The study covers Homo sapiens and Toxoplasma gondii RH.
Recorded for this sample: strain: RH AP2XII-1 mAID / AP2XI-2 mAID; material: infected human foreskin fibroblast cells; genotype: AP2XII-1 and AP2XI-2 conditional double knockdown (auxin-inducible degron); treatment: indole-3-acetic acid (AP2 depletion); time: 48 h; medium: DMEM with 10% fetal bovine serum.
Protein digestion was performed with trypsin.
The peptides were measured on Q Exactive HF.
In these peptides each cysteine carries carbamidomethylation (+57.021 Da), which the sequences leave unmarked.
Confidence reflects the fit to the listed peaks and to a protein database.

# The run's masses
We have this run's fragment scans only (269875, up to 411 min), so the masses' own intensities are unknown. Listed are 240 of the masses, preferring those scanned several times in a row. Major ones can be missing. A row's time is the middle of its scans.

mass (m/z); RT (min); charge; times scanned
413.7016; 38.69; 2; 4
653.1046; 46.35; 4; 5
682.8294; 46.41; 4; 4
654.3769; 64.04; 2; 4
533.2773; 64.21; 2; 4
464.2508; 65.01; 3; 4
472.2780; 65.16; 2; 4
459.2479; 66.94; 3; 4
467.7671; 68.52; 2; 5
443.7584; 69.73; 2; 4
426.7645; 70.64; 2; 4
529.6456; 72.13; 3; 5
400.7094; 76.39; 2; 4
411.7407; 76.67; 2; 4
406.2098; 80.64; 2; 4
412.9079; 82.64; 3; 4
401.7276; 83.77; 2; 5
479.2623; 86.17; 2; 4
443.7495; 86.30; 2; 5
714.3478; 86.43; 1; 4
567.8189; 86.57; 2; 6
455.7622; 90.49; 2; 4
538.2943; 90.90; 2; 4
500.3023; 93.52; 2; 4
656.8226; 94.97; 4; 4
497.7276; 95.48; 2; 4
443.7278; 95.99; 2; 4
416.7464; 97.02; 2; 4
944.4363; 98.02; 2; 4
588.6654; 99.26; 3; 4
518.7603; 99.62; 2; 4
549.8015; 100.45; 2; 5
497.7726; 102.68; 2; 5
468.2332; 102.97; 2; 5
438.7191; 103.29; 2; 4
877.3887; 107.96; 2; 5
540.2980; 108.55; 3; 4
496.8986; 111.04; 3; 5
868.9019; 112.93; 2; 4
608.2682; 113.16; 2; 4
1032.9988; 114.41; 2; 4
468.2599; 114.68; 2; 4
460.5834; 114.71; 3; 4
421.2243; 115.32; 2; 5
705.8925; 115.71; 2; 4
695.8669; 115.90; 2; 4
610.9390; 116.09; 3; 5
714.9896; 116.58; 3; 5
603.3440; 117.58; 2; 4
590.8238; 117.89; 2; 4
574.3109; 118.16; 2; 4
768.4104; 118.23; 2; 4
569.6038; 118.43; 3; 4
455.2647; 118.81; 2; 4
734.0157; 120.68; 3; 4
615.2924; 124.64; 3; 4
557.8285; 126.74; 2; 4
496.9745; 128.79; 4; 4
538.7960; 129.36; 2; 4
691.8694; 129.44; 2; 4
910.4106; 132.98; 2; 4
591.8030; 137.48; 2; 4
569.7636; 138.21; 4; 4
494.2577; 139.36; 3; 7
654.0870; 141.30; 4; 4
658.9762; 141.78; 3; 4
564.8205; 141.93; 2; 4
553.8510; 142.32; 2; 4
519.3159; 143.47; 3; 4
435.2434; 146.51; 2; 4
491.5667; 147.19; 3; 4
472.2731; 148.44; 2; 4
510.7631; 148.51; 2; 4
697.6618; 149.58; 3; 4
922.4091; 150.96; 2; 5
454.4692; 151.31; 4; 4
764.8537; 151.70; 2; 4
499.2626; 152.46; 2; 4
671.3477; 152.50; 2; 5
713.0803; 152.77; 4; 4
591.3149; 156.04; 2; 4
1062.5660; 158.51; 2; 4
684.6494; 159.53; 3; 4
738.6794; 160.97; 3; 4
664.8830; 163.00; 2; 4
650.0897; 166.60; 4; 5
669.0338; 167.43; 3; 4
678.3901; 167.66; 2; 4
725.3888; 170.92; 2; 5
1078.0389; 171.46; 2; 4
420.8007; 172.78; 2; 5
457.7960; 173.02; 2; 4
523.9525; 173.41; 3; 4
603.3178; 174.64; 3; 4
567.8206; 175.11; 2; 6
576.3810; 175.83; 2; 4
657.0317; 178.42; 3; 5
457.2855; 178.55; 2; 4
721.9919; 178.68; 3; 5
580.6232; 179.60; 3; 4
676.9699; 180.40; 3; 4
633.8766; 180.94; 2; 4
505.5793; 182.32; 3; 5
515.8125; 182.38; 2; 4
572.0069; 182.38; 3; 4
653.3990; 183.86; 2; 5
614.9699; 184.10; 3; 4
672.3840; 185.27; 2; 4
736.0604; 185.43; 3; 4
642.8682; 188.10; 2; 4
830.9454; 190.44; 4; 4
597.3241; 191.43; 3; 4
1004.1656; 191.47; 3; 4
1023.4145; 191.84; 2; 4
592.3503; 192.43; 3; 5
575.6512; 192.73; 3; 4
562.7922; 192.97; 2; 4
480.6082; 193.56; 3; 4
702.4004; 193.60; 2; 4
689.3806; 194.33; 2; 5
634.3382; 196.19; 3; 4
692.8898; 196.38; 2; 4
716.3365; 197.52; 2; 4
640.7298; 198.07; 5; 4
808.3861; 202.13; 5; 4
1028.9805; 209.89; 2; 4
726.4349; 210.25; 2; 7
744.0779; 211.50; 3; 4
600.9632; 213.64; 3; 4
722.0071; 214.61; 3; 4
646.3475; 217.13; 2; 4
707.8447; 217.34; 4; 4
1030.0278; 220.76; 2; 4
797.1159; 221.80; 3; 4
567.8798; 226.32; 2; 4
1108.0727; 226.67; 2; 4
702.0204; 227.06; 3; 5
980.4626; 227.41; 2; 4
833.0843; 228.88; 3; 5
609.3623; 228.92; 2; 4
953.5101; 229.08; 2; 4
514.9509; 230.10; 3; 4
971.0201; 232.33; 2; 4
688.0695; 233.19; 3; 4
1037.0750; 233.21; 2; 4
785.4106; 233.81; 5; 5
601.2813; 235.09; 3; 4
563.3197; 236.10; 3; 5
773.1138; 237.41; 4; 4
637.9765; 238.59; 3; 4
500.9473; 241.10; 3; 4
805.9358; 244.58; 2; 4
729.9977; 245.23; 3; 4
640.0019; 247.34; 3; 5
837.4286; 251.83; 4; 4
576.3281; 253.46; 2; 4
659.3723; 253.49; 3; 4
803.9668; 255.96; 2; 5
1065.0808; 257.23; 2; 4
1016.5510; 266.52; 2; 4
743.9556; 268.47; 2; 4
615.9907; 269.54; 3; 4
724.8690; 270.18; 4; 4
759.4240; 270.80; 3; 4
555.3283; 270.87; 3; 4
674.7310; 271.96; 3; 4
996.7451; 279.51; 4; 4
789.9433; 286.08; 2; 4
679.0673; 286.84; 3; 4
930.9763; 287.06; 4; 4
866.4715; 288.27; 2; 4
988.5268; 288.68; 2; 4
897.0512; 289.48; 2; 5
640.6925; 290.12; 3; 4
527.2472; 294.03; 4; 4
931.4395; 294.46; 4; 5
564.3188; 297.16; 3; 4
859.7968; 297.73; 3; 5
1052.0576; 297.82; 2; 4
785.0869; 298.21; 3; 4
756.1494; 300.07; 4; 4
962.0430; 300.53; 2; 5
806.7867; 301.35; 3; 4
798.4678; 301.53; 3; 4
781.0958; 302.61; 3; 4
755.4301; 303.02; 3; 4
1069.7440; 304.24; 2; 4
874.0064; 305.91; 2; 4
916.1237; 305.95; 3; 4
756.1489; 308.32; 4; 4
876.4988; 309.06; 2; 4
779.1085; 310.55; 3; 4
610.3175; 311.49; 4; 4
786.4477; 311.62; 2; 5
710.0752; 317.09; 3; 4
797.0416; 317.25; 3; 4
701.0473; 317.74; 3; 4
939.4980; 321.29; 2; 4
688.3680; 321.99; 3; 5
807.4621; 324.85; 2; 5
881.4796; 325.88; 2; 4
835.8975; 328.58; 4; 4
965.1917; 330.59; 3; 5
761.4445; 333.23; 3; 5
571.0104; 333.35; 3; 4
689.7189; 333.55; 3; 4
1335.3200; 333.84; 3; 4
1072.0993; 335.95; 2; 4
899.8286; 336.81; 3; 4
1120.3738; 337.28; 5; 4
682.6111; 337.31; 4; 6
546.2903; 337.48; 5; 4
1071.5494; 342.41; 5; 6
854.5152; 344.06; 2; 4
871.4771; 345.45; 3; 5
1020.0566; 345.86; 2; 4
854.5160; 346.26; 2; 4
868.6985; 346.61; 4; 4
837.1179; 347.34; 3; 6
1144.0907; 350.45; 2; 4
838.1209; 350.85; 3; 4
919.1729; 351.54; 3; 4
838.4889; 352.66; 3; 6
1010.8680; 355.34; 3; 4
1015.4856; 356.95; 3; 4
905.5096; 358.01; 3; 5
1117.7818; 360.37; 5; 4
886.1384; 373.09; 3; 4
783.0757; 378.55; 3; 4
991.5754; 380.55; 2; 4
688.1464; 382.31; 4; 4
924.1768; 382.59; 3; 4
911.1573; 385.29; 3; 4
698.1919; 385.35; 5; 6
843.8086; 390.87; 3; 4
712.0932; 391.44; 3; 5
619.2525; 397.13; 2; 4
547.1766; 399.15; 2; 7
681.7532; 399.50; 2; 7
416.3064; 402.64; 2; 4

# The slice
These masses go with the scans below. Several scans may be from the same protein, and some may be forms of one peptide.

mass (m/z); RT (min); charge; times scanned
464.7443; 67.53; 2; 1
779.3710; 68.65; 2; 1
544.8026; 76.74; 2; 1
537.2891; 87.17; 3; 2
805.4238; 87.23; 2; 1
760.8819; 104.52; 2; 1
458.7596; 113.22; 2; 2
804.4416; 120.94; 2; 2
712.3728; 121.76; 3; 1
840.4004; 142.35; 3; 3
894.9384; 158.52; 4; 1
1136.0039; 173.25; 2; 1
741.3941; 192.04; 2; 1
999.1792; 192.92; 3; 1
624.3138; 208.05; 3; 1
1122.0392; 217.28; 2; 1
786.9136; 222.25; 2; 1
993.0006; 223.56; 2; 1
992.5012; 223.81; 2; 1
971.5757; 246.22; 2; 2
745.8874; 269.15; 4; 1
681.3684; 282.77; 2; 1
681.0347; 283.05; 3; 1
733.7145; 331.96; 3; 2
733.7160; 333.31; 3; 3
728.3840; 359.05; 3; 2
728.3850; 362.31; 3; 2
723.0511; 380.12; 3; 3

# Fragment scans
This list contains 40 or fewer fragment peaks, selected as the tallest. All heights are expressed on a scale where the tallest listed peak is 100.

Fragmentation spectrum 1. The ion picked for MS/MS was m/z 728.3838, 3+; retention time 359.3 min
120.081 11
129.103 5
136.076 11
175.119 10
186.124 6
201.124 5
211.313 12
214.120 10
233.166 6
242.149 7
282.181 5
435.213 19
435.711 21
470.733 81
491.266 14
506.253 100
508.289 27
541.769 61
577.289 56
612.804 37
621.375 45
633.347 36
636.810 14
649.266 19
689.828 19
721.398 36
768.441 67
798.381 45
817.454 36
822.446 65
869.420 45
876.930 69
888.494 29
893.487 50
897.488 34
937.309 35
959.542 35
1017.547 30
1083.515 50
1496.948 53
ID: VPGM[Oxidation]SPAAAAAAAAAAALAAAAMAAK (90%)
Explained peaks:
120.081 11 unknown
129.103 5 y1-H2O
136.076 11 unknown
175.119 10 unknown
186.124 6 unknown
201.124 5 y2-NH3
211.313 12 unknown
214.120 10 unknown
233.166 6 unknown
242.149 7 unknown
282.181 5 unknown
435.213 19 unknown
435.711 21 unknown
470.733 81 unknown
491.266 14 y5
506.253 100 unknown
508.289 27 unknown
541.769 61 unknown
577.289 56 unknown
612.804 37 unknown
621.375 45 unknown
633.347 36 y7
636.810 14 unknown
649.266 19 unknown
689.828 19 unknown
721.398 36 unknown
768.441 67 unknown
798.381 45 b9
817.454 36 y9
822.446 65 unknown
869.420 45 b10
876.930 69 unknown
888.494 29 y10
893.487 50 unknown
897.488 34 unknown
937.309 35 unknown
959.542 35 y11
1017.547 30 unknown
1083.515 50 unknown
1496.948 53 unknown

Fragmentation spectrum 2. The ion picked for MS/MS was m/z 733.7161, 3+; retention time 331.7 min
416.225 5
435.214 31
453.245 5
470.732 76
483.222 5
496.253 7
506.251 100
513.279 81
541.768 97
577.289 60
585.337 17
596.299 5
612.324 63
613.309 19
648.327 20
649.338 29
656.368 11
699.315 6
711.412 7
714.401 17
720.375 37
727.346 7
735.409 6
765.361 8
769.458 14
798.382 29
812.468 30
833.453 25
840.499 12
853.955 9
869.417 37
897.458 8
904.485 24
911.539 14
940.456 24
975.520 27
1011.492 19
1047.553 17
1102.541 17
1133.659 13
Relative to scan 1, the neutral mass is about 16.00 Da heavier. Shared peaks include scan 1's b9 and b10. Shifted by that mass: that scan's y7 to 649.338, y9 to 833.453, y10 to 904.485, y11 to 975.520.
ID: VPGM[Oxidation]SPAAAAAAAAAAALAAAAM[Oxidation]AAK (85%); else other (15%)
Explained peaks:
416.225 5 unknown
435.214 31 unknown
453.245 5 internal PAAAAA
470.732 76 unknown
483.222 5 unknown
496.253 7 unknown
506.251 100 unknown
513.279 81 unknown
541.768 97 unknown
577.289 60 unknown
585.337 17 y7-CH4SO
596.299 5 unknown
612.324 63 unknown
613.309 19 unknown
648.327 20 unknown
649.338 29 y7
656.368 11 y8-CH4SO
699.315 6 unknown
711.412 7 unknown
714.401 17 unknown
720.375 37 y8
727.346 7 b8
735.409 6 unknown
765.361 8 unknown
769.458 14 y9-CH4SO
798.382 29 b9
812.468 30 unknown
833.453 25 y9
840.499 12 unknown
853.955 9 unknown
869.417 37 b10
897.458 8 unknown
904.485 24 y10
911.539 14 unknown
940.456 24 b11
975.520 27 y11
1011.492 19 b12
1047.553 17 unknown
1102.541 17 unknown
1133.659 13 unknown

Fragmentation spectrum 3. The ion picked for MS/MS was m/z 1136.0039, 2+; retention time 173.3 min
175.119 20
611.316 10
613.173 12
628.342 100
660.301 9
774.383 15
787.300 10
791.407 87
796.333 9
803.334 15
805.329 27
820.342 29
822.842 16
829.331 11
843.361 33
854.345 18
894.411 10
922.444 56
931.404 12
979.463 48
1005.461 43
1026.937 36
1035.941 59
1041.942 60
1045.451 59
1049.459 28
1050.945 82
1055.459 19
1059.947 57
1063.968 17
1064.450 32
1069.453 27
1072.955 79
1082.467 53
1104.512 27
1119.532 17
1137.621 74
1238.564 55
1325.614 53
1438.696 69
ID: no confident match

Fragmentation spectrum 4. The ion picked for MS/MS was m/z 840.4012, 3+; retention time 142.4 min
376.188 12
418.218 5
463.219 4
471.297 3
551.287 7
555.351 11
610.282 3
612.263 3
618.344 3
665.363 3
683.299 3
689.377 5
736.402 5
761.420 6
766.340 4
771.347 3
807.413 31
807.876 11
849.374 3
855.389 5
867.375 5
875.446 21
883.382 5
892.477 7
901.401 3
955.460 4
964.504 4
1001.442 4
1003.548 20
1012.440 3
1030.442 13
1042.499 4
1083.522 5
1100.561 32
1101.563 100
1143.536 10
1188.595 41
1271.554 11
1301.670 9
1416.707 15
ID: EEEQGAKEEEELDPVAAAAAAYAK (60%); else other (40%)
Explained peaks:
376.188 12 unknown
418.218 5 unknown
463.219 4 unknown
471.297 3 unknown
551.287 7 y12-NH3++
555.351 11 unknown
610.282 3 unknown
612.263 3 unknown
618.344 3 unknown
665.363 3 y7
683.299 3 unknown
689.377 5 unknown
736.402 5 y8
761.420 6 unknown
766.340 4 unknown
771.347 3 unknown
807.413 31 unknown
807.876 11 unknown
849.374 3 unknown
855.389 5 unknown
867.375 5 unknown
875.446 21 unknown
883.382 5 b8-H2O
892.477 7 unknown
901.401 3 b8
955.460 4 unknown
964.504 4 unknown
1001.442 4 unknown
1003.548 20 y11
1012.440 3 b9-H2O
1030.442 13 b9
1042.499 4 unknown
1083.522 5 unknown
1100.561 32 y12-H2O
1101.563 100 y12-NH3
1143.536 10 unknown
1188.595 41 unknown
1271.554 11 unknown
1301.670 9 unknown
1416.707 15 unknown

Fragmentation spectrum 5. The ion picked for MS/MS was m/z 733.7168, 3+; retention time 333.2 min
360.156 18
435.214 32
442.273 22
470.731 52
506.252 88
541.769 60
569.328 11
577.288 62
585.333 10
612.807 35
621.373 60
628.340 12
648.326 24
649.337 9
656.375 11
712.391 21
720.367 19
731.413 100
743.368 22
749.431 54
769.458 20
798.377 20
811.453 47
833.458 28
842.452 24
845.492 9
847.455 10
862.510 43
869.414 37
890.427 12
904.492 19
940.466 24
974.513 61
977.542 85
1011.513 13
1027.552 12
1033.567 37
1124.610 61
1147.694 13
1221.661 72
Same precursor as scan 2, but 2 min later. Shared peaks include scan 2's b9, b10, b11, b12, y7, y8, y9 and y10.
ID: VPGM[Oxidation]SPAAAAAAAAAAALAAAAM[Oxidation]AAK (85%); else other (15%)
Explained peaks:
360.156 18 unknown
435.214 32 unknown
442.273 22 unknown
470.731 52 unknown
506.252 88 unknown
541.769 60 unknown
569.328 11 unknown
577.288 62 unknown
585.333 10 y7-CH4SO
612.807 35 unknown
621.373 60 unknown
628.340 12 unknown
648.326 24 unknown
649.337 9 y7
656.375 11 y8-CH4SO
712.391 21 unknown
720.367 19 y8
731.413 100 unknown
743.368 22 unknown
749.431 54 unknown
769.458 20 y9-CH4SO
798.377 20 b9
811.453 47 unknown
833.458 28 y9
842.452 24 unknown
845.492 9 unknown
847.455 10 unknown
862.510 43 unknown
869.414 37 b10
890.427 12 unknown
904.492 19 y10
940.466 24 b11
974.513 61 unknown
977.542 85 unknown
1011.513 13 b12
1027.552 12 unknown
1033.567 37 unknown
1124.610 61 unknown
1147.694 13 unknown
1221.661 72 unknown

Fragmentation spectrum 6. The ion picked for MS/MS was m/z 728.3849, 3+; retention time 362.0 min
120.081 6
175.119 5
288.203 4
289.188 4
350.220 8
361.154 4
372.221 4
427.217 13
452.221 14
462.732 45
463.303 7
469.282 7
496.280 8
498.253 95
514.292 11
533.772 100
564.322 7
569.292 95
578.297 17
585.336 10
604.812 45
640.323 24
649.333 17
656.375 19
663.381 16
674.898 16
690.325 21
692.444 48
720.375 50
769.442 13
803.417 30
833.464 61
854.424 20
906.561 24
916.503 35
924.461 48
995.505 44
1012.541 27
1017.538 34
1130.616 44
Compared with scan 2, this peptide measures about 15.99 Da lighter. Recurring here: that scan's y7, y8 and y9. Shifted by that mass: that scan's b11 to 924.461, b12 to 995.505.
ID: VPGMSPAAAAAAAAAAALAAAAM[Oxidation]AAK (90%)
Explained peaks:
120.081 6 unknown
175.119 5 unknown
288.203 4 unknown
289.188 4 y3
350.220 8 unknown
361.154 4 internal AAAM[Oxidation]
372.221 4 unknown
427.217 13 unknown
452.221 14 unknown
462.732 45 unknown
463.303 7 unknown
469.282 7 unknown
496.280 8 unknown
498.253 95 unknown
514.292 11 unknown
533.772 100 unknown
564.322 7 unknown
569.292 95 unknown
578.297 17 y6
585.336 10 y7-CH4SO
604.812 45 unknown
640.323 24 b7
649.333 17 y7
656.375 19 y8-CH4SO
663.381 16 unknown
674.898 16 unknown
690.325 21 unknown
692.444 48 unknown
720.375 50 y8
769.442 13 unknown
803.417 30 unknown
833.464 61 y9
854.424 20 unknown
906.561 24 unknown
916.503 35 unknown
924.461 48 b11
995.505 44 b12
1012.541 27 unknown
1017.538 34 unknown
1130.616 44 unknown

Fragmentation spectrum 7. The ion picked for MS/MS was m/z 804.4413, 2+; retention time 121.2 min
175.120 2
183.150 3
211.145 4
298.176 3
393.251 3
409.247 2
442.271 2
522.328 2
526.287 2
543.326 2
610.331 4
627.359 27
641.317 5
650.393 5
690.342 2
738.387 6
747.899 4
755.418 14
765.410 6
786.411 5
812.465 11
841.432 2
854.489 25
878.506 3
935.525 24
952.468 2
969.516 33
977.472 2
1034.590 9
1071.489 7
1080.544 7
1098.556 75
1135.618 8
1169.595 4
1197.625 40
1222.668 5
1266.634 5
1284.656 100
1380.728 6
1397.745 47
ID: LPLSVEDVQPQLNR (99%)
Explained peaks:
175.120 2 y1
183.150 3 a2
211.145 4 b2
298.176 3 internal PLS
393.251 3 b4-H2O
409.247 2 unknown
442.271 2 unknown
522.328 2 unknown
526.287 2 internal PLSVE
543.326 2 unknown
610.331 4 y5-NH3
627.359 27 y5
641.317 5 internal PLSVED
650.393 5 unknown
690.342 2 unknown
738.387 6 y6-NH3
747.899 4 y13++
755.418 14 y6
765.410 6 unknown
786.411 5 unknown
812.465 11 unknown
841.432 2 unknown
854.489 25 y7
878.506 3 unknown
935.525 24 unknown
952.468 2 unknown
969.516 33 y8
977.472 2 unknown
1034.590 9 unknown
1071.489 7 unknown
1080.544 7 y9-H2O
1098.556 75 y9
1135.618 8 unknown
1169.595 4 unknown
1197.625 40 y10
1222.668 5 unknown
1266.634 5 unknown
1284.656 100 y11
1380.728 6 y12-NH3
1397.745 47 y12

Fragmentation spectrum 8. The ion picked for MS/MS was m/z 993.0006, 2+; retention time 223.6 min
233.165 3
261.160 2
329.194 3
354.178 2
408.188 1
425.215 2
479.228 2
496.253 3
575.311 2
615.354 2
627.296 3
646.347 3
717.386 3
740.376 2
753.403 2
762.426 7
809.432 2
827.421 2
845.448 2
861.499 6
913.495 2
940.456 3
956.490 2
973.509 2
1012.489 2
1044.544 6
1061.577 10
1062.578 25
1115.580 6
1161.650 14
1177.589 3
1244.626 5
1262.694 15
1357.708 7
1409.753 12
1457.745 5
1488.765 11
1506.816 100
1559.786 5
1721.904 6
ID: NPAAAAMLEAAQQAAQAAASK selected as M+1 (99%)
Explained peaks:
233.165 3 unknown
261.160 2 unknown
329.194 3 unknown
354.178 2 b4
408.188 1 b5-NH3
425.215 2 b5
479.228 2 b6-NH3
496.253 3 b6
575.311 2 y6
615.354 2 unknown
627.296 3 b7
646.347 3 y7
717.386 3 y8
740.376 2 b8
753.403 2 unknown
762.426 7 unknown
809.432 2 unknown
827.421 2 unknown
845.448 2 y9
861.499 6 unknown
913.495 2 unknown
940.456 3 b10
956.490 2 y10-NH3
973.509 2 y10
1012.489 2 unknown
1044.544 6 y11
1061.577 10 unknown
1062.578 25 unknown
1115.580 6 y12
1161.650 14 unknown
1177.589 3 unknown
1244.626 5 y13
1262.694 15 unknown
1357.708 7 y14
1409.753 12 unknown
1457.745 5 unknown
1488.765 11 y15
1506.816 100 unknown
1559.786 5 y16
1721.904 6 unknown

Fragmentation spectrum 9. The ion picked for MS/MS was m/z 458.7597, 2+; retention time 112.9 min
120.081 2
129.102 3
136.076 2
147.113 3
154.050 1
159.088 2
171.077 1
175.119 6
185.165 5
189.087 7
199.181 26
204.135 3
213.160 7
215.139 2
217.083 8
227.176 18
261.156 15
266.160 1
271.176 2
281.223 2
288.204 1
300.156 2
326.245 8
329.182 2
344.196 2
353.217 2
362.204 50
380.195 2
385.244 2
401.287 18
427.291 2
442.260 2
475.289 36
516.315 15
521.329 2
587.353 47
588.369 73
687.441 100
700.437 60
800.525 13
ID: SEIADLLR (99%)
Explained peaks:
120.081 2 unknown
129.102 3 unknown
136.076 2 unknown
147.113 3 unknown
154.050 1 unknown
159.088 2 unknown
171.077 1 unknown
175.119 6 y1
185.165 5 unknown
189.087 7 a2
199.181 26 unknown
204.135 3 unknown
213.160 7 unknown
215.139 2 unknown
217.083 8 b2
227.176 18 unknown
261.156 15 unknown
266.160 1 unknown
271.176 2 y2-NH3
281.223 2 unknown
288.204 1 y2
300.156 2 internal IAD
326.245 8 unknown
329.182 2 unknown
344.196 2 unknown
353.217 2 unknown
362.204 50 unknown
380.195 2 unknown
385.244 2 unknown
401.287 18 y3
427.291 2 unknown
442.260 2 unknown
475.289 36 unknown
516.315 15 y4
521.329 2 unknown
587.353 47 y5
588.369 73 unknown
687.441 100 unknown
700.437 60 y6
800.525 13 unknown

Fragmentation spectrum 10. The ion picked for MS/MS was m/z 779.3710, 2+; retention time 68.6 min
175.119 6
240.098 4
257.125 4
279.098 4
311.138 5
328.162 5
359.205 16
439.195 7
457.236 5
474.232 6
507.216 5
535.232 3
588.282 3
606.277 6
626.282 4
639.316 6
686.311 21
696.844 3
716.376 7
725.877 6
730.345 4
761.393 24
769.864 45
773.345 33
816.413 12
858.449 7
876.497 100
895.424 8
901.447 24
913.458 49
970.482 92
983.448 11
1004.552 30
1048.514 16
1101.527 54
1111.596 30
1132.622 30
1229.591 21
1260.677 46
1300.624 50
ID: QQAQMGPPLAMGGDR selected as M+1 (99%)
Explained peaks:
175.119 6 y1
240.098 4 b2-NH3
257.125 4 b2
279.098 4 unknown
311.138 5 b3-NH3
328.162 5 b3
359.205 16 unknown
439.195 7 b4-NH3
457.236 5 y9++
474.232 6 unknown
507.216 5 unknown
535.232 3 y5
588.282 3 unknown
606.277 6 y6
626.282 4 b6-H2O
639.316 6 unknown
686.311 21 unknown
696.844 3 unknown
716.376 7 unknown
725.877 6 unknown
730.345 4 unknown
761.393 24 unknown
769.864 45 parent-H2O++
773.345 33 unknown
816.413 12 y8
858.449 7 unknown
876.497 100 unknown
895.424 8 unknown
901.447 24 unknown
913.458 49 y9
970.482 92 y10
983.448 11 unknown
1004.552 30 unknown
1048.514 16 unknown
1101.527 54 y11
1111.596 30 unknown
1132.622 30 unknown
1229.591 21 y12
1260.677 46 unknown
1300.624 50 y13

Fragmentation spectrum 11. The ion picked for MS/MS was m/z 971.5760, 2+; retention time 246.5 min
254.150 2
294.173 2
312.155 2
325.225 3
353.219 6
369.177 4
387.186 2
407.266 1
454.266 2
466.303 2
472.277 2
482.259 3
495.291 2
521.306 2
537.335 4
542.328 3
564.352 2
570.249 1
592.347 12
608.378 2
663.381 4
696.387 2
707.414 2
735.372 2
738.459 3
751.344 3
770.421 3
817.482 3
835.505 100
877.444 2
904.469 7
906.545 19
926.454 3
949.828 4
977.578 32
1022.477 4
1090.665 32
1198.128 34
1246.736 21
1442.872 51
ID: ESLGLPVGVIAAPPVLGGAPK (90%)
Explained peaks:
254.150 2 internal PVG
294.173 2 unknown
312.155 2 b3-H2O
325.225 3 unknown
353.219 6 internal PVGV
369.177 4 b4-H2O
387.186 2 b4
407.266 1 internal PPVL
454.266 2 unknown
466.303 2 internal PVGVI
472.277 2 unknown
482.259 3 b5-H2O
495.291 2 internal PVLGGA
521.306 2 internal PPVLGG
537.335 4 internal PVGVIA
542.328 3 y6
564.352 2 unknown
570.249 1 unknown
592.347 12 unknown
608.378 2 unknown
663.381 4 unknown
696.387 2 b7
707.414 2 unknown
735.372 2 unknown
738.459 3 y8
751.344 3 unknown
770.421 3 unknown
817.482 3 unknown
835.505 100 y9
877.444 2 unknown
904.469 7 unknown
906.545 19 y10
926.454 3 unknown
949.828 4 unknown
977.578 32 y11
1022.477 4 unknown
1090.665 32 y12
1198.128 34 unknown
1246.736 21 y14
1442.872 51 y16

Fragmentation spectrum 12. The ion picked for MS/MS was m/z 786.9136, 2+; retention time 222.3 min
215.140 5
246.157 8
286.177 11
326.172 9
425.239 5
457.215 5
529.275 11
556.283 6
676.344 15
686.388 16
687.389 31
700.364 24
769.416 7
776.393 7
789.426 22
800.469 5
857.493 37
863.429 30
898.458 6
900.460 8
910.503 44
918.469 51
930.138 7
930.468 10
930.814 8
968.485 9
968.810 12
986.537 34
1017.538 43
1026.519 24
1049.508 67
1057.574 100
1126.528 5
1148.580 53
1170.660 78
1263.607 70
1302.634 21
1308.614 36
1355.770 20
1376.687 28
ID: VPIDMVELFPADAR (99%)
Explained peaks:
215.140 5 unknown
246.157 8 y2
286.177 11 unknown
326.172 9 internal PID
425.239 5 b4
457.215 5 internal PIDM
529.275 11 y5
556.283 6 b5
676.344 15 y6
686.388 16 unknown
687.389 31 unknown
700.364 24 unknown
769.416 7 unknown
776.393 7 unknown
789.426 22 y7
800.469 5 unknown
857.493 37 unknown
863.429 30 unknown
898.458 6 unknown
900.460 8 y8-H2O
910.503 44 unknown
918.469 51 y8
930.138 7 unknown
930.468 10 unknown
930.814 8 unknown
968.485 9 unknown
968.810 12 unknown
986.537 34 unknown
1017.538 43 y9
1026.519 24 unknown
1049.508 67 unknown
1057.574 100 unknown
1126.528 5 unknown
1148.580 53 y10
1170.660 78 unknown
1263.607 70 y11
1302.634 21 unknown
1308.614 36 unknown
1355.770 20 unknown
1376.687 28 y12
Further peaks fit a co-eluting peptide: AVLDRVDEQFEFPLPAVEER, 3+, precursor 787.07. Ions: y6 700.364, y8 910.503, b9 1026.519, y9 1057.574, b11 1302.634

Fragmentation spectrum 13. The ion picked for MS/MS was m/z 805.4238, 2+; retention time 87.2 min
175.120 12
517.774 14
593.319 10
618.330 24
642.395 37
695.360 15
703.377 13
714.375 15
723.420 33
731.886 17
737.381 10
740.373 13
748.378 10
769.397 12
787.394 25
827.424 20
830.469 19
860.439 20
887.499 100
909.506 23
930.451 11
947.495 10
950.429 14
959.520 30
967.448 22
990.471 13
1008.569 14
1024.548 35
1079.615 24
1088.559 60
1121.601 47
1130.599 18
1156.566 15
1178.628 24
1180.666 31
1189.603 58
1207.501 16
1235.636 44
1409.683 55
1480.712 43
ID: FGGLGGPHGSTPGISIR (90%)
Explained peaks:
175.120 12 y1
517.774 14 unknown
593.319 10 unknown
618.330 24 y13++
642.395 37 y6
695.360 15 unknown
703.377 13 y15++
714.375 15 unknown
723.420 33 unknown
731.886 17 y16++
737.381 10 unknown
740.373 13 unknown
748.378 10 unknown
769.397 12 unknown
787.394 25 unknown
827.424 20 unknown
830.469 19 y8
860.439 20 unknown
887.499 100 y9
909.506 23 unknown
930.451 11 unknown
947.495 10 unknown
950.429 14 unknown
959.520 30 unknown
967.448 22 unknown
990.471 13 unknown
1008.569 14 unknown
1024.548 35 y10
1079.615 24 unknown
1088.559 60 unknown
1121.601 47 y11
1130.599 18 unknown
1156.566 15 unknown
1178.628 24 y12
1180.666 31 unknown
1189.603 58 unknown
1207.501 16 unknown
1235.636 44 b14
1409.683 55 unknown
1480.712 43 unknown

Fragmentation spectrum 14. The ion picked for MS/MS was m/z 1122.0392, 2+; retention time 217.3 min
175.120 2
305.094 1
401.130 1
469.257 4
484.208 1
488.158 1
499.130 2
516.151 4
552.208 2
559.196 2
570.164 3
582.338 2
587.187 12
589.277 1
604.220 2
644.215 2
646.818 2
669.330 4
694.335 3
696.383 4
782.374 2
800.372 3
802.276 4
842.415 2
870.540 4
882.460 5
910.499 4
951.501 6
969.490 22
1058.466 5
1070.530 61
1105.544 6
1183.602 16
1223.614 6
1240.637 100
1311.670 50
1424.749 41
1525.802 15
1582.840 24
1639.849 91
ID: CGSNNAGGTLAGITSGENIFFR (90%)
Explained peaks:
175.120 2 y1
305.094 1 b3
401.130 1 b4-H2O
469.257 4 y3
484.208 1 unknown
488.158 1 unknown
499.130 2 unknown
516.151 4 b5-NH3
552.208 2 unknown
559.196 2 unknown
570.164 3 unknown
582.338 2 y4
587.187 12 b6-NH3
589.277 1 unknown
604.220 2 b6
644.215 2 b7-NH3
646.818 2 unknown
669.330 4 unknown
694.335 3 unknown
696.383 4 y5
782.374 2 unknown
800.372 3 unknown
802.276 4 b9-NH3
842.415 2 unknown
870.540 4 unknown
882.460 5 y7
910.499 4 unknown
951.501 6 unknown
969.490 22 y8
1058.466 5 unknown
1070.530 61 y9
1105.544 6 unknown
1183.602 16 y10
1223.614 6 y11-NH3
1240.637 100 y11
1311.670 50 y12
1424.749 41 y13
1525.802 15 y14
1582.840 24 y15
1639.849 91 y16

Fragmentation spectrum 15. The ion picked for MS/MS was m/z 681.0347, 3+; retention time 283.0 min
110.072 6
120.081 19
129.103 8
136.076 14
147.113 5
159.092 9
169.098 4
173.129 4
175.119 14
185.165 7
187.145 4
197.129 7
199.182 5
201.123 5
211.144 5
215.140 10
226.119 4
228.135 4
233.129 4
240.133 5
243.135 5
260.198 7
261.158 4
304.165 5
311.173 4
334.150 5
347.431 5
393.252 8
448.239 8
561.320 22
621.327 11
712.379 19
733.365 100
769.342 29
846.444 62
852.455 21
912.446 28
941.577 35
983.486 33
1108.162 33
ID: APPLVESM[Oxidation]AALVIGDLCLR (90%)
Explained peaks:
110.072 6 unknown
120.081 19 unknown
129.103 8 unknown
136.076 14 unknown
147.113 5 unknown
159.092 9 unknown
169.098 4 b2
173.129 4 unknown
175.119 14 y1
185.165 7 unknown
187.145 4 unknown
197.129 7 unknown
199.182 5 unknown
201.123 5 unknown
211.144 5 internal PL
215.140 10 unknown
226.119 4 unknown
228.135 4 unknown
233.129 4 unknown
240.133 5 unknown
243.135 5 unknown
260.198 7 unknown
261.158 4 unknown
304.165 5 unknown
311.173 4 unknown
334.150 5 unknown
347.431 5 unknown
393.252 8 unknown
448.239 8 y3
561.320 22 y4
621.327 11 unknown
712.379 19 unknown
733.365 100 y6
769.342 29 unknown
846.444 62 y7
852.455 21 unknown
912.446 28 b9
941.577 35 unknown
983.486 33 b10
1108.162 33 unknown

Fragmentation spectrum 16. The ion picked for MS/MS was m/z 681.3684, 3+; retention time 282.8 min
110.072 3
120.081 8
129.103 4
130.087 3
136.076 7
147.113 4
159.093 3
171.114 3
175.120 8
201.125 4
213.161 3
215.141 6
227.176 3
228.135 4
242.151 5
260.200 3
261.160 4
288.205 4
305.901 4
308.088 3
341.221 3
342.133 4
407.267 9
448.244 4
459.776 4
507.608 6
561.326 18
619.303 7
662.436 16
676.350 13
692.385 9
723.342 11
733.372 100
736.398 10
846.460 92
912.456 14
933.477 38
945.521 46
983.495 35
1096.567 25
ID: APPLVESM[Oxidation]AALVIGDLCLR selected as M+1 (95%)
Explained peaks:
110.072 3 unknown
120.081 8 unknown
129.103 4 unknown
130.087 3 unknown
136.076 7 unknown
147.113 4 unknown
159.093 3 unknown
171.114 3 internal IG
175.120 8 y1
201.125 4 unknown
213.161 3 internal LV
215.141 6 unknown
227.176 3 unknown
228.135 4 unknown
242.151 5 unknown
260.200 3 unknown
261.160 4 unknown
288.205 4 y2
305.901 4 unknown
308.088 3 unknown
341.221 3 unknown
342.133 4 unknown
407.267 9 internal PPLV
448.244 4 y3
459.776 4 unknown
507.608 6 unknown
561.326 18 y4
619.303 7 unknown
662.436 16 unknown
676.350 13 y5
692.385 9 unknown
723.342 11 unknown
733.372 100 y6
736.398 10 unknown
846.460 92 y7
912.456 14 b9
933.477 38 unknown
945.521 46 y8
983.495 35 b10
1096.567 25 b11

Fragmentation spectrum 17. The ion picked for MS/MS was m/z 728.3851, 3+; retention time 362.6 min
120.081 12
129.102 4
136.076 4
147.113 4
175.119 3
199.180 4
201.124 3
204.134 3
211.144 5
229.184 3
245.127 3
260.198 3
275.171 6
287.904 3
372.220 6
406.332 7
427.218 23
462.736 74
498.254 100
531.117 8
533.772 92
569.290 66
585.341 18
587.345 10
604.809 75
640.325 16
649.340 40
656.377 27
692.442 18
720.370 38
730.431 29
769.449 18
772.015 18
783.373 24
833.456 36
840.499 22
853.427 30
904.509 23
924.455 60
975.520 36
Same precursor as scan 6. The peaks in common include scan 6's b7, b11, y7, y8 and y9.
ID: VPGMSPAAAAAAAAAAALAAAAM[Oxidation]AAK (90%)
Explained peaks:
120.081 12 unknown
129.102 4 y1-H2O
136.076 4 unknown
147.113 4 y1
175.119 3 unknown
199.180 4 unknown
201.124 3 y2-NH3
204.134 3 unknown
211.144 5 unknown
229.184 3 unknown
245.127 3 unknown
260.198 3 unknown
275.171 6 unknown
287.904 3 unknown
372.220 6 unknown
406.332 7 unknown
427.218 23 unknown
462.736 74 unknown
498.254 100 unknown
531.117 8 unknown
533.772 92 unknown
569.290 66 unknown
585.341 18 unknown
587.345 10 unknown
604.809 75 unknown
640.325 16 b7
649.340 40 y7
656.377 27 y8-CH4SO
692.442 18 unknown
720.370 38 y8
730.431 29 unknown
769.449 18 unknown
772.015 18 unknown
783.373 24 unknown
833.456 36 y9
840.499 22 y10-CH4SO
853.427 30 b10
904.509 23 y10
924.455 60 b11
975.520 36 y11

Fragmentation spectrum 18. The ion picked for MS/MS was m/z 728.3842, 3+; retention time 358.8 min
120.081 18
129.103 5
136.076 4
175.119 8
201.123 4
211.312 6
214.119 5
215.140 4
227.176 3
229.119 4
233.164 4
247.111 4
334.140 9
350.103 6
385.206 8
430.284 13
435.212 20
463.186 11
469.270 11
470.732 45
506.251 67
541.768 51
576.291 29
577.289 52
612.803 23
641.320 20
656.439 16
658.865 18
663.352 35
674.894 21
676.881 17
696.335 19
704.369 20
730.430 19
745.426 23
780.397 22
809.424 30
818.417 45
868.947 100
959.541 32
ID: VPGM[Oxidation]SPAAAAAAAAAAALAAAAMAAK (60%); else other (40%)
Explained peaks:
120.081 18 unknown
129.103 5 y1-H2O
136.076 4 unknown
175.119 8 unknown
201.123 4 y2-NH3
211.312 6 unknown
214.119 5 unknown
215.140 4 unknown
227.176 3 unknown
229.119 4 unknown
233.164 4 unknown
247.111 4 unknown
334.140 9 unknown
350.103 6 unknown
385.206 8 unknown
430.284 13 unknown
435.212 20 unknown
463.186 11 unknown
469.270 11 unknown
470.732 45 unknown
506.251 67 unknown
541.768 51 unknown
576.291 29 unknown
577.289 52 unknown
612.803 23 unknown
641.320 20 unknown
656.439 16 unknown
658.865 18 unknown
663.352 35 unknown
674.894 21 unknown
676.881 17 unknown
696.335 19 unknown
704.369 20 y8
730.430 19 unknown
745.426 23 unknown
780.397 22 unknown
809.424 30 unknown
818.417 45 unknown
868.947 100 unknown
959.541 32 y11

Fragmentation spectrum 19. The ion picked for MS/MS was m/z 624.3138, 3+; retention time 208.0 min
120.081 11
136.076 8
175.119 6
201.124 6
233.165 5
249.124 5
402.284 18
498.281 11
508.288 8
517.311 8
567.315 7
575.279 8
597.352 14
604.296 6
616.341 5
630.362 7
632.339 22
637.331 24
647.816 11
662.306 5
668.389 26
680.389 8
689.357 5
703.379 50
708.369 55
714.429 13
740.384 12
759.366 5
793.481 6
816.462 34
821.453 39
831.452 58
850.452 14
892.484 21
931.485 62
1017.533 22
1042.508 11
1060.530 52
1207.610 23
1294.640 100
ID: NTTFISFEDLADDVRK (99%)
Explained peaks:
120.081 11 immonium F
136.076 8 unknown
175.119 6 unknown
201.124 6 internal IS
233.165 5 unknown
249.124 5 internal TF
402.284 18 y3
498.281 11 unknown
508.288 8 unknown
517.311 8 y4
567.315 7 unknown
575.279 8 unknown
597.352 14 unknown
604.296 6 y10++
616.341 5 unknown
630.362 7 unknown
632.339 22 y5
637.331 24 unknown
647.816 11 y11++
662.306 5 unknown
668.389 26 unknown
680.389 8 unknown
689.357 5 unknown
703.379 50 y6
708.369 55 unknown
714.429 13 unknown
740.384 12 unknown
759.366 5 unknown
793.481 6 unknown
816.462 34 y7
821.453 39 unknown
831.452 58 unknown
850.452 14 unknown
892.484 21 unknown
931.485 62 y8
1017.533 22 unknown
1042.508 11 y9-H2O
1060.530 52 y9
1207.610 23 y10
1294.640 100 y11

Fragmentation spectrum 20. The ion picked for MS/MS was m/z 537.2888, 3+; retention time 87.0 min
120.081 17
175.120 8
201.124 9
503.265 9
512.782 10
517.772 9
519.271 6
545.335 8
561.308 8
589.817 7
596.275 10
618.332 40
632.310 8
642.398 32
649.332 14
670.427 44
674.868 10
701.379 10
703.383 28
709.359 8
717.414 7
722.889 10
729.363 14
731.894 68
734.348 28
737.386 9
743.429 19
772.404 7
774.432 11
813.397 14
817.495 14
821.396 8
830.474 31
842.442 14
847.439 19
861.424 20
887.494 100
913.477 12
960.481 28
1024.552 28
Same neutral mass as scan 13, in a different charge state and at about the same time. Recurring here: scan 13's y1, y6, y8, y9, y10, y13++, y15++ and y16++.
ID: FGGLGGPHGSTPGISIR (99%)
Explained peaks:
120.081 17 immonium F
175.120 8 y1
201.124 9 internal IS
503.265 9 unknown
512.782 10 y10++
517.772 9 unknown
519.271 6 unknown
545.335 8 y5
561.308 8 y11++
589.817 7 y12++
596.275 10 unknown
618.332 40 y13++
632.310 8 unknown
642.398 32 y6
649.332 14 unknown
670.427 44 unknown
674.868 10 y14++
701.379 10 unknown
703.383 28 y15++
709.359 8 b16-H2O++
717.414 7 unknown
722.889 10 y16-H2O++
729.363 14 unknown
731.894 68 y16++
734.348 28 unknown
737.386 9 unknown
743.429 19 y7
772.404 7 unknown
774.432 11 unknown
813.397 14 unknown
817.495 14 unknown
821.396 8 unknown
830.474 31 y8
842.442 14 unknown
847.439 19 unknown
861.424 20 unknown
887.494 100 y9
913.477 12 unknown
960.481 28 unknown
1024.552 28 y10

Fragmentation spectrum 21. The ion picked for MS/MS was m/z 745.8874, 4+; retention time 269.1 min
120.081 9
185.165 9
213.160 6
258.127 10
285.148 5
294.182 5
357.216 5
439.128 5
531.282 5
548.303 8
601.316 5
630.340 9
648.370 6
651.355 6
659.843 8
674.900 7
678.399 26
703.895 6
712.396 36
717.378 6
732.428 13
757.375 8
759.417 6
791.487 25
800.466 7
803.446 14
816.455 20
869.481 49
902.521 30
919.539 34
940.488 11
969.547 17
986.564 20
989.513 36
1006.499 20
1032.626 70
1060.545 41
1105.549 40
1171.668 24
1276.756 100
ID: VAFKPVSSIGLEQETADFAGEMNQLAVK selected as M+1 (60%); else other (40%)
Explained peaks:
120.081 9 immonium F
185.165 9 unknown
213.160 6 unknown
258.127 10 unknown
285.148 5 unknown
294.182 5 unknown
357.216 5 unknown
439.128 5 unknown
531.282 5 unknown
548.303 8 unknown
601.316 5 unknown
630.340 9 unknown
648.370 6 unknown
651.355 6 unknown
659.843 8 unknown
674.900 7 unknown
678.399 26 unknown
703.895 6 unknown
712.396 36 b7-NH3
717.378 6 unknown
732.428 13 unknown
757.375 8 unknown
759.417 6 unknown
791.487 25 unknown
800.466 7 unknown
803.446 14 y7
816.455 20 b8
869.481 49 unknown
902.521 30 unknown
919.539 34 unknown
940.488 11 unknown
969.547 17 b10-NH3
986.564 20 b10
989.513 36 y9
1006.499 20 unknown
1032.626 70 unknown
1060.545 41 y10
1105.549 40 unknown
1171.668 24 unknown
1276.756 100 unknown

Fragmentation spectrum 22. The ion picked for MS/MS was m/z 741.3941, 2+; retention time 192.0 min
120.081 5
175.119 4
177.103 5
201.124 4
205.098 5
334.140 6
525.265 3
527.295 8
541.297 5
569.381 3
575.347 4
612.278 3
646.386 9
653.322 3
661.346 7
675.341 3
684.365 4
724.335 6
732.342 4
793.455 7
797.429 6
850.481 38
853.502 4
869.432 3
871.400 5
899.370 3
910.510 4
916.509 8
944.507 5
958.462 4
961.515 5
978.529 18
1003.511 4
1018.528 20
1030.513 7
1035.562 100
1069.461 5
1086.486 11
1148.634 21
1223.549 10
ID: GFEIGQGFASVTLR (99%)
Explained peaks:
120.081 5 immonium F
175.119 4 y1
177.103 5 a2
201.124 4 internal VT
205.098 5 b2
334.140 6 b3
525.265 3 unknown
527.295 8 unknown
541.297 5 unknown
569.381 3 unknown
575.347 4 y5
612.278 3 unknown
646.386 9 y6
653.322 3 unknown
661.346 7 unknown
675.341 3 unknown
684.365 4 unknown
724.335 6 unknown
732.342 4 unknown
793.455 7 y7
797.429 6 unknown
850.481 38 y8
853.502 4 unknown
869.432 3 unknown
871.400 5 unknown
899.370 3 unknown
910.510 4 unknown
916.509 8 unknown
944.507 5 unknown
958.462 4 unknown
961.515 5 y9-NH3
978.529 18 y9
1003.511 4 unknown
1018.528 20 y10-NH3
1030.513 7 unknown
1035.562 100 y10
1069.461 5 unknown
1086.486 11 unknown
1148.634 21 y11
1223.549 10 unknown

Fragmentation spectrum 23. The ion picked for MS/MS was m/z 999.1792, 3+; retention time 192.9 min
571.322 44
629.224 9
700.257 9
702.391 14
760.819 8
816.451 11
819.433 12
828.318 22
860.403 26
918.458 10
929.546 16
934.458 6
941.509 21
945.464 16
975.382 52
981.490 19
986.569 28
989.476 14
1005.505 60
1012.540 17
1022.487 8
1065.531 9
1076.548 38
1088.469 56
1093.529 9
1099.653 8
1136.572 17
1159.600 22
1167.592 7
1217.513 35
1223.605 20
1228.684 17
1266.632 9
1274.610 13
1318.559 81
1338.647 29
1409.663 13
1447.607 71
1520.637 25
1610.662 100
ID: VAFKPVSSIGLEQETADFAGEM[Oxidation]NQLAVK (90%)
Explained peaks:
571.322 44 unknown
629.224 9 unknown
700.257 9 unknown
702.391 14 unknown
760.819 8 unknown
816.451 11 b8
819.433 12 y7
828.318 22 unknown
860.403 26 unknown
918.458 10 unknown
929.546 16 b9
934.458 6 unknown
941.509 21 y9-CH4SO
945.464 16 unknown
975.382 52 unknown
981.490 19 unknown
986.569 28 b10
989.476 14 unknown
1005.505 60 y9
1012.540 17 y10-CH4SO
1022.487 8 unknown
1065.531 9 unknown
1076.548 38 y10
1088.469 56 unknown
1093.529 9 unknown
1099.653 8 b11
1136.572 17 unknown
1159.600 22 unknown
1167.592 7 unknown
1217.513 35 unknown
1223.605 20 y11
1228.684 17 b12
1266.632 9 y24-H2O++
1274.610 13 b24-H2O++
1318.559 81 unknown
1338.647 29 y12
1409.663 13 y13
1447.607 71 unknown
1520.637 25 unknown
1610.662 100 unknown

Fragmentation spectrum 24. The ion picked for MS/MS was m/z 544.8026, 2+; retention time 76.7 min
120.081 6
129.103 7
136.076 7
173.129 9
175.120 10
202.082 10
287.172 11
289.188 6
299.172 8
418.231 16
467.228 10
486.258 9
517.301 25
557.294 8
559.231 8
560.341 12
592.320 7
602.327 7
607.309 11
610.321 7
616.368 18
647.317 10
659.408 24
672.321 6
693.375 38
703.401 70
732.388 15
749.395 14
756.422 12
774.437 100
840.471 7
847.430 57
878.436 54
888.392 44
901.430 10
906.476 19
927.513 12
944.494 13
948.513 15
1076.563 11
ID: SGGLASVVEAAK (99%)
Explained peaks:
120.081 6 unknown
129.103 7 y1-H2O
136.076 7 unknown
173.129 9 unknown
175.120 10 unknown
202.082 10 b3
287.172 11 unknown
289.188 6 y3
299.172 8 internal GGLA
418.231 16 y4
467.228 10 unknown
486.258 9 unknown
517.301 25 y5
557.294 8 unknown
559.231 8 unknown
560.341 12 unknown
592.320 7 unknown
602.327 7 unknown
607.309 11 unknown
610.321 7 unknown
616.368 18 y6
647.317 10 unknown
659.408 24 unknown
672.321 6 unknown
693.375 38 unknown
703.401 70 y7
732.388 15 unknown
749.395 14 unknown
756.422 12 y8-H2O
774.437 100 y8
840.471 7 unknown
847.430 57 unknown
878.436 54 unknown
888.392 44 unknown
901.430 10 unknown
906.476 19 unknown
927.513 12 y10-NH3
944.494 13 unknown
948.513 15 unknown
1076.563 11 unknown

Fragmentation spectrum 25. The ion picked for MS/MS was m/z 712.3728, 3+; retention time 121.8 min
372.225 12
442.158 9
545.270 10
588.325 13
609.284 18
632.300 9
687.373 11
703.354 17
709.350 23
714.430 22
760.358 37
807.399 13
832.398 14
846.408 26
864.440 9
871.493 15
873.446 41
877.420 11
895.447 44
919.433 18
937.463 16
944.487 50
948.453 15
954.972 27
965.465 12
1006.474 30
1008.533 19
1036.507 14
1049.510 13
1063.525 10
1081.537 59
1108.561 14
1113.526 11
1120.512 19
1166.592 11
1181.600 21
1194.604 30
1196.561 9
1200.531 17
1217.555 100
ID: LLSLQEEQLHALGASPSADR (90%)
Explained peaks:
372.225 12 unknown
442.158 9 unknown
545.270 10 y5
588.325 13 unknown
609.284 18 unknown
632.300 9 y6
687.373 11 unknown
703.354 17 unknown
709.350 23 unknown
714.430 22 unknown
760.358 37 y8
807.399 13 unknown
832.398 14 unknown
846.408 26 y16-NH3++
864.440 9 unknown
871.493 15 unknown
873.446 41 y9
877.420 11 unknown
895.447 44 unknown
919.433 18 unknown
937.463 16 unknown
944.487 50 y10
948.453 15 unknown
954.972 27 y18++
965.465 12 unknown
1006.474 30 unknown
1008.533 19 unknown
1036.507 14 unknown
1049.510 13 unknown
1063.525 10 y11-H2O
1081.537 59 y11
1108.561 14 unknown
1113.526 11 unknown
1120.512 19 unknown
1166.592 11 unknown
1181.600 21 unknown
1194.604 30 y12
1196.561 9 unknown
1200.531 17 unknown
1217.555 100 unknown

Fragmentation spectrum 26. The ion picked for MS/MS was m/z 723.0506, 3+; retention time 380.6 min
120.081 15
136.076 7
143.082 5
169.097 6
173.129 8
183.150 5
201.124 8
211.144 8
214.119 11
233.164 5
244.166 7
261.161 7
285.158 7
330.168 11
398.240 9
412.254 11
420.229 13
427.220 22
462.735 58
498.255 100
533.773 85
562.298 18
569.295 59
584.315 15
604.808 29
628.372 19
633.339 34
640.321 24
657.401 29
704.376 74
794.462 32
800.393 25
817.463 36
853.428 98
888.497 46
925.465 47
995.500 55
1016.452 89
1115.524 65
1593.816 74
Compared with scan 1, the neutral mass is about 16.00 Da lighter. Recurring here: that scan's y7, y9 and y10. Shifted by that mass: that scan's b10 to 853.428.
ID: VPGMSPAAAAAAAAAAALAAAAMAAK (90%)
Explained peaks:
120.081 15 unknown
136.076 7 unknown
143.082 5 unknown
169.097 6 unknown
173.129 8 unknown
183.150 5 unknown
201.124 8 y2-NH3
211.144 8 unknown
214.119 11 internal AAA
233.164 5 unknown
244.166 7 unknown
261.161 7 unknown
285.158 7 internal AAAA
330.168 11 unknown
398.240 9 unknown
412.254 11 unknown
420.229 13 y4
427.220 22 unknown
462.735 58 unknown
498.255 100 unknown
533.773 85 unknown
562.298 18 y6
569.295 59 unknown
584.315 15 unknown
604.808 29 unknown
628.372 19 unknown
633.339 34 y7
640.321 24 b7
657.401 29 unknown
704.376 74 y8
794.462 32 unknown
800.393 25 unknown
817.463 36 y9
853.428 98 b10
888.497 46 y10
925.465 47 unknown
995.500 55 b12
1016.452 89 unknown
1115.524 65 unknown
1593.816 74 unknown

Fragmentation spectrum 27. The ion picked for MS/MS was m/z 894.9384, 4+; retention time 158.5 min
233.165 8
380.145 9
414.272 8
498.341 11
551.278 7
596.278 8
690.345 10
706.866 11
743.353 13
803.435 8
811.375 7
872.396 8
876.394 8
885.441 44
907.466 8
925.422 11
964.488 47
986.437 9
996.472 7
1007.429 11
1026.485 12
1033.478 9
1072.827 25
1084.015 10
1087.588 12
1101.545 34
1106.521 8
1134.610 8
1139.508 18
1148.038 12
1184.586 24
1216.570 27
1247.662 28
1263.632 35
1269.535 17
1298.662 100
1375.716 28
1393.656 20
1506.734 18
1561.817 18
ID: FIVTQNVDNLHQDSGSTNVIEYHGSLLSATCR selected as M+1 (70%); else FIVTQN[Deamidated]VDNLHQDSGSTNVIEYHGSLLSATCR (10%); else other (20%)
Deamidation and a 13C precursor both add about 1 Da.
Explained peaks, taking the likeliest candidate:
233.165 8 a2
380.145 9 unknown
414.272 8 unknown
498.341 11 unknown
551.278 7 y10++
596.278 8 unknown
690.345 10 unknown
706.866 11 unknown
743.353 13 unknown
803.435 8 unknown
811.375 7 y22+++
872.396 8 unknown
876.394 8 unknown
885.441 44 unknown
907.466 8 y8
925.422 11 y25+++
964.488 47 y9
986.437 9 unknown
996.472 7 y27+++
1007.429 11 unknown
1026.485 12 y19++
1033.478 9 unknown
1072.827 25 y29+++
1084.015 10 y20++
1087.588 12 unknown
1101.545 34 y10
1106.521 8 unknown
1134.610 8 unknown
1139.508 18 y21-NH3++
1148.038 12 y21++
1184.586 24 unknown
1216.570 27 y22++
1247.662 28 unknown
1263.632 35 b11-H2O
1269.535 17 unknown
1298.662 100 unknown
1375.716 28 unknown
1393.656 20 y12
1506.734 18 y13
1561.817 18 unknown

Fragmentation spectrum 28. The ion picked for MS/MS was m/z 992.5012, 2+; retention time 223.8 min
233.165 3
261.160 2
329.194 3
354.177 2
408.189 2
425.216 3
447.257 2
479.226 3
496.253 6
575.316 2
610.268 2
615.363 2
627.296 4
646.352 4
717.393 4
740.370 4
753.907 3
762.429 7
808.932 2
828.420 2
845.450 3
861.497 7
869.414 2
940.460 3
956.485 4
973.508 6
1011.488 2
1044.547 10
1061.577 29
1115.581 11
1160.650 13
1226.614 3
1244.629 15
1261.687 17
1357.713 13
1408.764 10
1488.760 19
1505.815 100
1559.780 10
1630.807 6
ID: NPAAAAMLEAAQQAAQAAASK (99%)
Explained peaks:
233.165 3 unknown
261.160 2 unknown
329.194 3 unknown
354.177 2 b4
408.189 2 b5-NH3
425.216 3 b5
447.257 2 y5
479.226 3 b6-NH3
496.253 6 b6
575.316 2 y6
610.268 2 b7-NH3
615.363 2 unknown
627.296 4 b7
646.352 4 y7
717.393 4 y8
740.370 4 b8
753.907 3 unknown
762.429 7 unknown
808.932 2 unknown
828.420 2 y9-NH3
845.450 3 y9
861.497 7 unknown
869.414 2 b9
940.460 3 b10
956.485 4 y10-NH3
973.508 6 y10
1011.488 2 b11
1044.547 10 y11
1061.577 29 unknown
1115.581 11 y12
1160.650 13 unknown
1226.614 3 y13-H2O
1244.629 15 y13
1261.687 17 unknown
1357.713 13 y14
1408.764 10 unknown
1488.760 19 y15
1505.815 100 unknown
1559.780 10 y16
1630.807 6 y17
Further peaks fit a co-eluting peptide: FLSQPFTVAEVFTGKPGR, 2+, precursor 991.03. Ions: b2 261.160, y3 329.194, y6 615.363, y7 762.429, y8 861.497, y10 1061.577, y11 1160.650, y12 1261.687, y13 1408.764, y14 1505.815

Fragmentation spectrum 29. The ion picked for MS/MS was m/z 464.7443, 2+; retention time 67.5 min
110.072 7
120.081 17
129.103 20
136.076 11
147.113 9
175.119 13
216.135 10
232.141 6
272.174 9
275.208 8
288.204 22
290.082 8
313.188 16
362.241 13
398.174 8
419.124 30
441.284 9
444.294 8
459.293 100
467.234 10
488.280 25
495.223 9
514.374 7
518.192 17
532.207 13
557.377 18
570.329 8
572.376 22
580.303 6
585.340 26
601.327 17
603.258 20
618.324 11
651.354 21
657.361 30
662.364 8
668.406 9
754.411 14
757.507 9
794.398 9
ID: SSPSFYLK (90%)
Explained peaks:
110.072 7 unknown
120.081 17 immonium F
129.103 20 y1-H2O
136.076 11 immonium Y
147.113 9 y1
175.119 13 unknown
216.135 10 unknown
232.141 6 unknown
272.174 9 unknown
275.208 8 unknown
288.204 22 unknown
290.082 8 unknown
313.188 16 unknown
362.241 13 unknown
398.174 8 unknown
419.124 30 unknown
441.284 9 unknown
444.294 8 unknown
459.293 100 unknown
467.234 10 unknown
488.280 25 unknown
495.223 9 unknown
514.374 7 unknown
518.192 17 unknown
532.207 13 unknown
557.377 18 unknown
570.329 8 y4
572.376 22 unknown
580.303 6 unknown
585.340 26 unknown
601.327 17 unknown
603.258 20 unknown
618.324 11 unknown
651.354 21 unknown
657.361 30 y5
662.364 8 unknown
668.406 9 unknown
754.411 14 y6
757.507 9 unknown
794.398 9 unknown

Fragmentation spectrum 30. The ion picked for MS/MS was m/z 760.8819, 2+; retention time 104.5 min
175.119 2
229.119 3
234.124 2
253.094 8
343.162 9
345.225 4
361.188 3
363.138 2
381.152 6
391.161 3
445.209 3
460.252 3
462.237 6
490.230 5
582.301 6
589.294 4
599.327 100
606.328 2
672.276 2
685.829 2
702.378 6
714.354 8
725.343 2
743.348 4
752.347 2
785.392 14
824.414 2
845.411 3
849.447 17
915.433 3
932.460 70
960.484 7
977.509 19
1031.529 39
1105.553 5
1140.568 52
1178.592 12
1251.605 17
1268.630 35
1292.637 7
ID: VENFVFADPAQQR (99%)
Explained peaks:
175.119 2 y1
229.119 3 b2
234.124 2 unknown
253.094 8 unknown
343.162 9 b3
345.225 4 unknown
361.188 3 internal NFV
363.138 2 unknown
381.152 6 unknown
391.161 3 internal ENF
445.209 3 unknown
460.252 3 unknown
462.237 6 a4
490.230 5 b4
582.301 6 y5-NH3
589.294 4 b5
599.327 100 y5
606.328 2 unknown
672.276 2 unknown
685.829 2 unknown
702.378 6 unknown
714.354 8 y6
725.343 2 unknown
743.348 4 unknown
752.347 2 unknown
785.392 14 y7
824.414 2 unknown
845.411 3 unknown
849.447 17 unknown
915.433 3 y8-NH3
932.460 70 y8
960.484 7 unknown
977.509 19 unknown
1031.529 39 y9
1105.553 5 unknown
1140.568 52 unknown
1178.592 12 y10
1251.605 17 unknown
1268.630 35 unknown
1292.637 7 y11

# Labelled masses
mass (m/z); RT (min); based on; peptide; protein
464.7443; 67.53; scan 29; SSPSFYLK; C3H1-type domain-containing protein (A0A7J6JW67)
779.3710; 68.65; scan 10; QQAQMGPPLAMGGDR selected as M+1; C3H1-type domain-containing protein (A0A7J6JW67)
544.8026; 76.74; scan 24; SGGLASVVEAAK; C3H1-type domain-containing protein (A0A7J6JW67)
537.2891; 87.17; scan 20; FGGLGGPHGSTPGISIR; C3H1-type domain-containing protein (A0A7J6JW67)
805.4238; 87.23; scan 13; FGGLGGPHGSTPGISIR; C3H1-type domain-containing protein (A0A7J6JW67)
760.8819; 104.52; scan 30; VENFVFADPAQQR; C3H1-type domain-containing protein (A0A7J6JW67)
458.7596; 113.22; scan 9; SEIADLLR; C3H1-type domain-containing protein (A0A7J6JW67)
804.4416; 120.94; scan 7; LPLSVEDVQPQLNR; AROC
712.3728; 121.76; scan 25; LLSLQEEQLHALGASPSADR; Sec20 protein (A0A125YGF6)
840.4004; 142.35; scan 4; EEEQGAKEEEELDPVAAAAAAYAK (uncertain); C3H1-type domain-containing protein (A0A7J6JW67), if the peptide is right
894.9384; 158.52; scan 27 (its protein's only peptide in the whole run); FIVTQNVDNLHQDSGSTNVIEYHGSLLSATCR selected as M+1 (uncertain); Histone deacetylase SIR2 (B9PMV3) (rests on one peptide)
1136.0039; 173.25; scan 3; unassigned; -
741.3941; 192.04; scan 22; GFEIGQGFASVTLR; AROC
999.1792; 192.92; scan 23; VAFKPVSSIGLEQETADFAGEM[Oxidation]NQLAVK; AROC
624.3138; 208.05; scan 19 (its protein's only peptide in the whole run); NTTFISFEDLADDVRK; Histone deacetylase SIR2 (B9PMV3) (rests on one peptide)
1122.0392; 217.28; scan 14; CGSNNAGGTLAGITSGENIFFR; AROC
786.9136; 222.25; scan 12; VPIDMVELFPADAR; C3H1-type domain-containing protein (A0A7J6JW67)
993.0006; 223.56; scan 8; NPAAAAMLEAAQQAAQAAASK selected as M+1; C3H1-type domain-containing protein (A0A7J6JW67)
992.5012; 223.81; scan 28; NPAAAAMLEAAQQAAQAAASK; C3H1-type domain-containing protein (A0A7J6JW67)
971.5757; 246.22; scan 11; ESLGLPVGVIAAPPVLGGAPK; C3H1-type domain-containing protein (A0A7J6JW67)
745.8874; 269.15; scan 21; VAFKPVSSIGLEQETADFAGEMNQLAVK selected as M+1 (uncertain); AROC, if the peptide is right
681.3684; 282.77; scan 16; APPLVESM[Oxidation]AALVIGDLCLR selected as M+1; AROC
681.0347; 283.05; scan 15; APPLVESM[Oxidation]AALVIGDLCLR; AROC
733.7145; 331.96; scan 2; VPGM[Oxidation]SPAAAAAAAAAAALAAAAM[Oxidation]AAK; C3H1-type domain-containing protein (A0A7J6JW67)
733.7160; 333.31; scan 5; VPGM[Oxidation]SPAAAAAAAAAAALAAAAM[Oxidation]AAK; C3H1-type domain-containing protein (A0A7J6JW67)
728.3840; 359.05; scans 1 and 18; VPGM[Oxidation]SPAAAAAAAAAAALAAAAMAAK; C3H1-type domain-containing protein (A0A7J6JW67)
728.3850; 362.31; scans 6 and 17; VPGMSPAAAAAAAAAAALAAAAM[Oxidation]AAK; C3H1-type domain-containing protein (A0A7J6JW67)
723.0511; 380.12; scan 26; VPGMSPAAAAAAAAAAALAAAAMAAK; C3H1-type domain-containing protein (A0A7J6JW67)

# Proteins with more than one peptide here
- Scans 1, 2, 5, 6, 8, 9, 10, 11, 12, 13, 17, 20, 24, 26, 28, 29 and 30: 10 peptides of C3H1-type domain-containing protein (TGRH88_061540, A0A7J6JW67, Toxoplasma gondii). These scans cover residues 569-576, 583-596, 912-928, 1390-1402, 1499-1506, 1758-1778, 1909-1923, 2116-2136, 2159-2184 and 2234-2245 of its 2303 residues. Scans 4 and 18 may belong here too.
- Scans 7, 14, 15, 16, 22 and 23: 5 peptides of Chorismate synthase (AROC, O02607, Toxoplasma gondii). These scans cover residues 32-45, 302-315, 436-485 and 496-514 of its 536 residues. Scan 21 may belong here too.
- Scans 19 and 27: 2 peptides of Histone deacetylase SIR2 (BN1205_068040, B9PMV3, Toxoplasma gondii). These scans cover residues 108-123 and 206-237 of its 360 residues.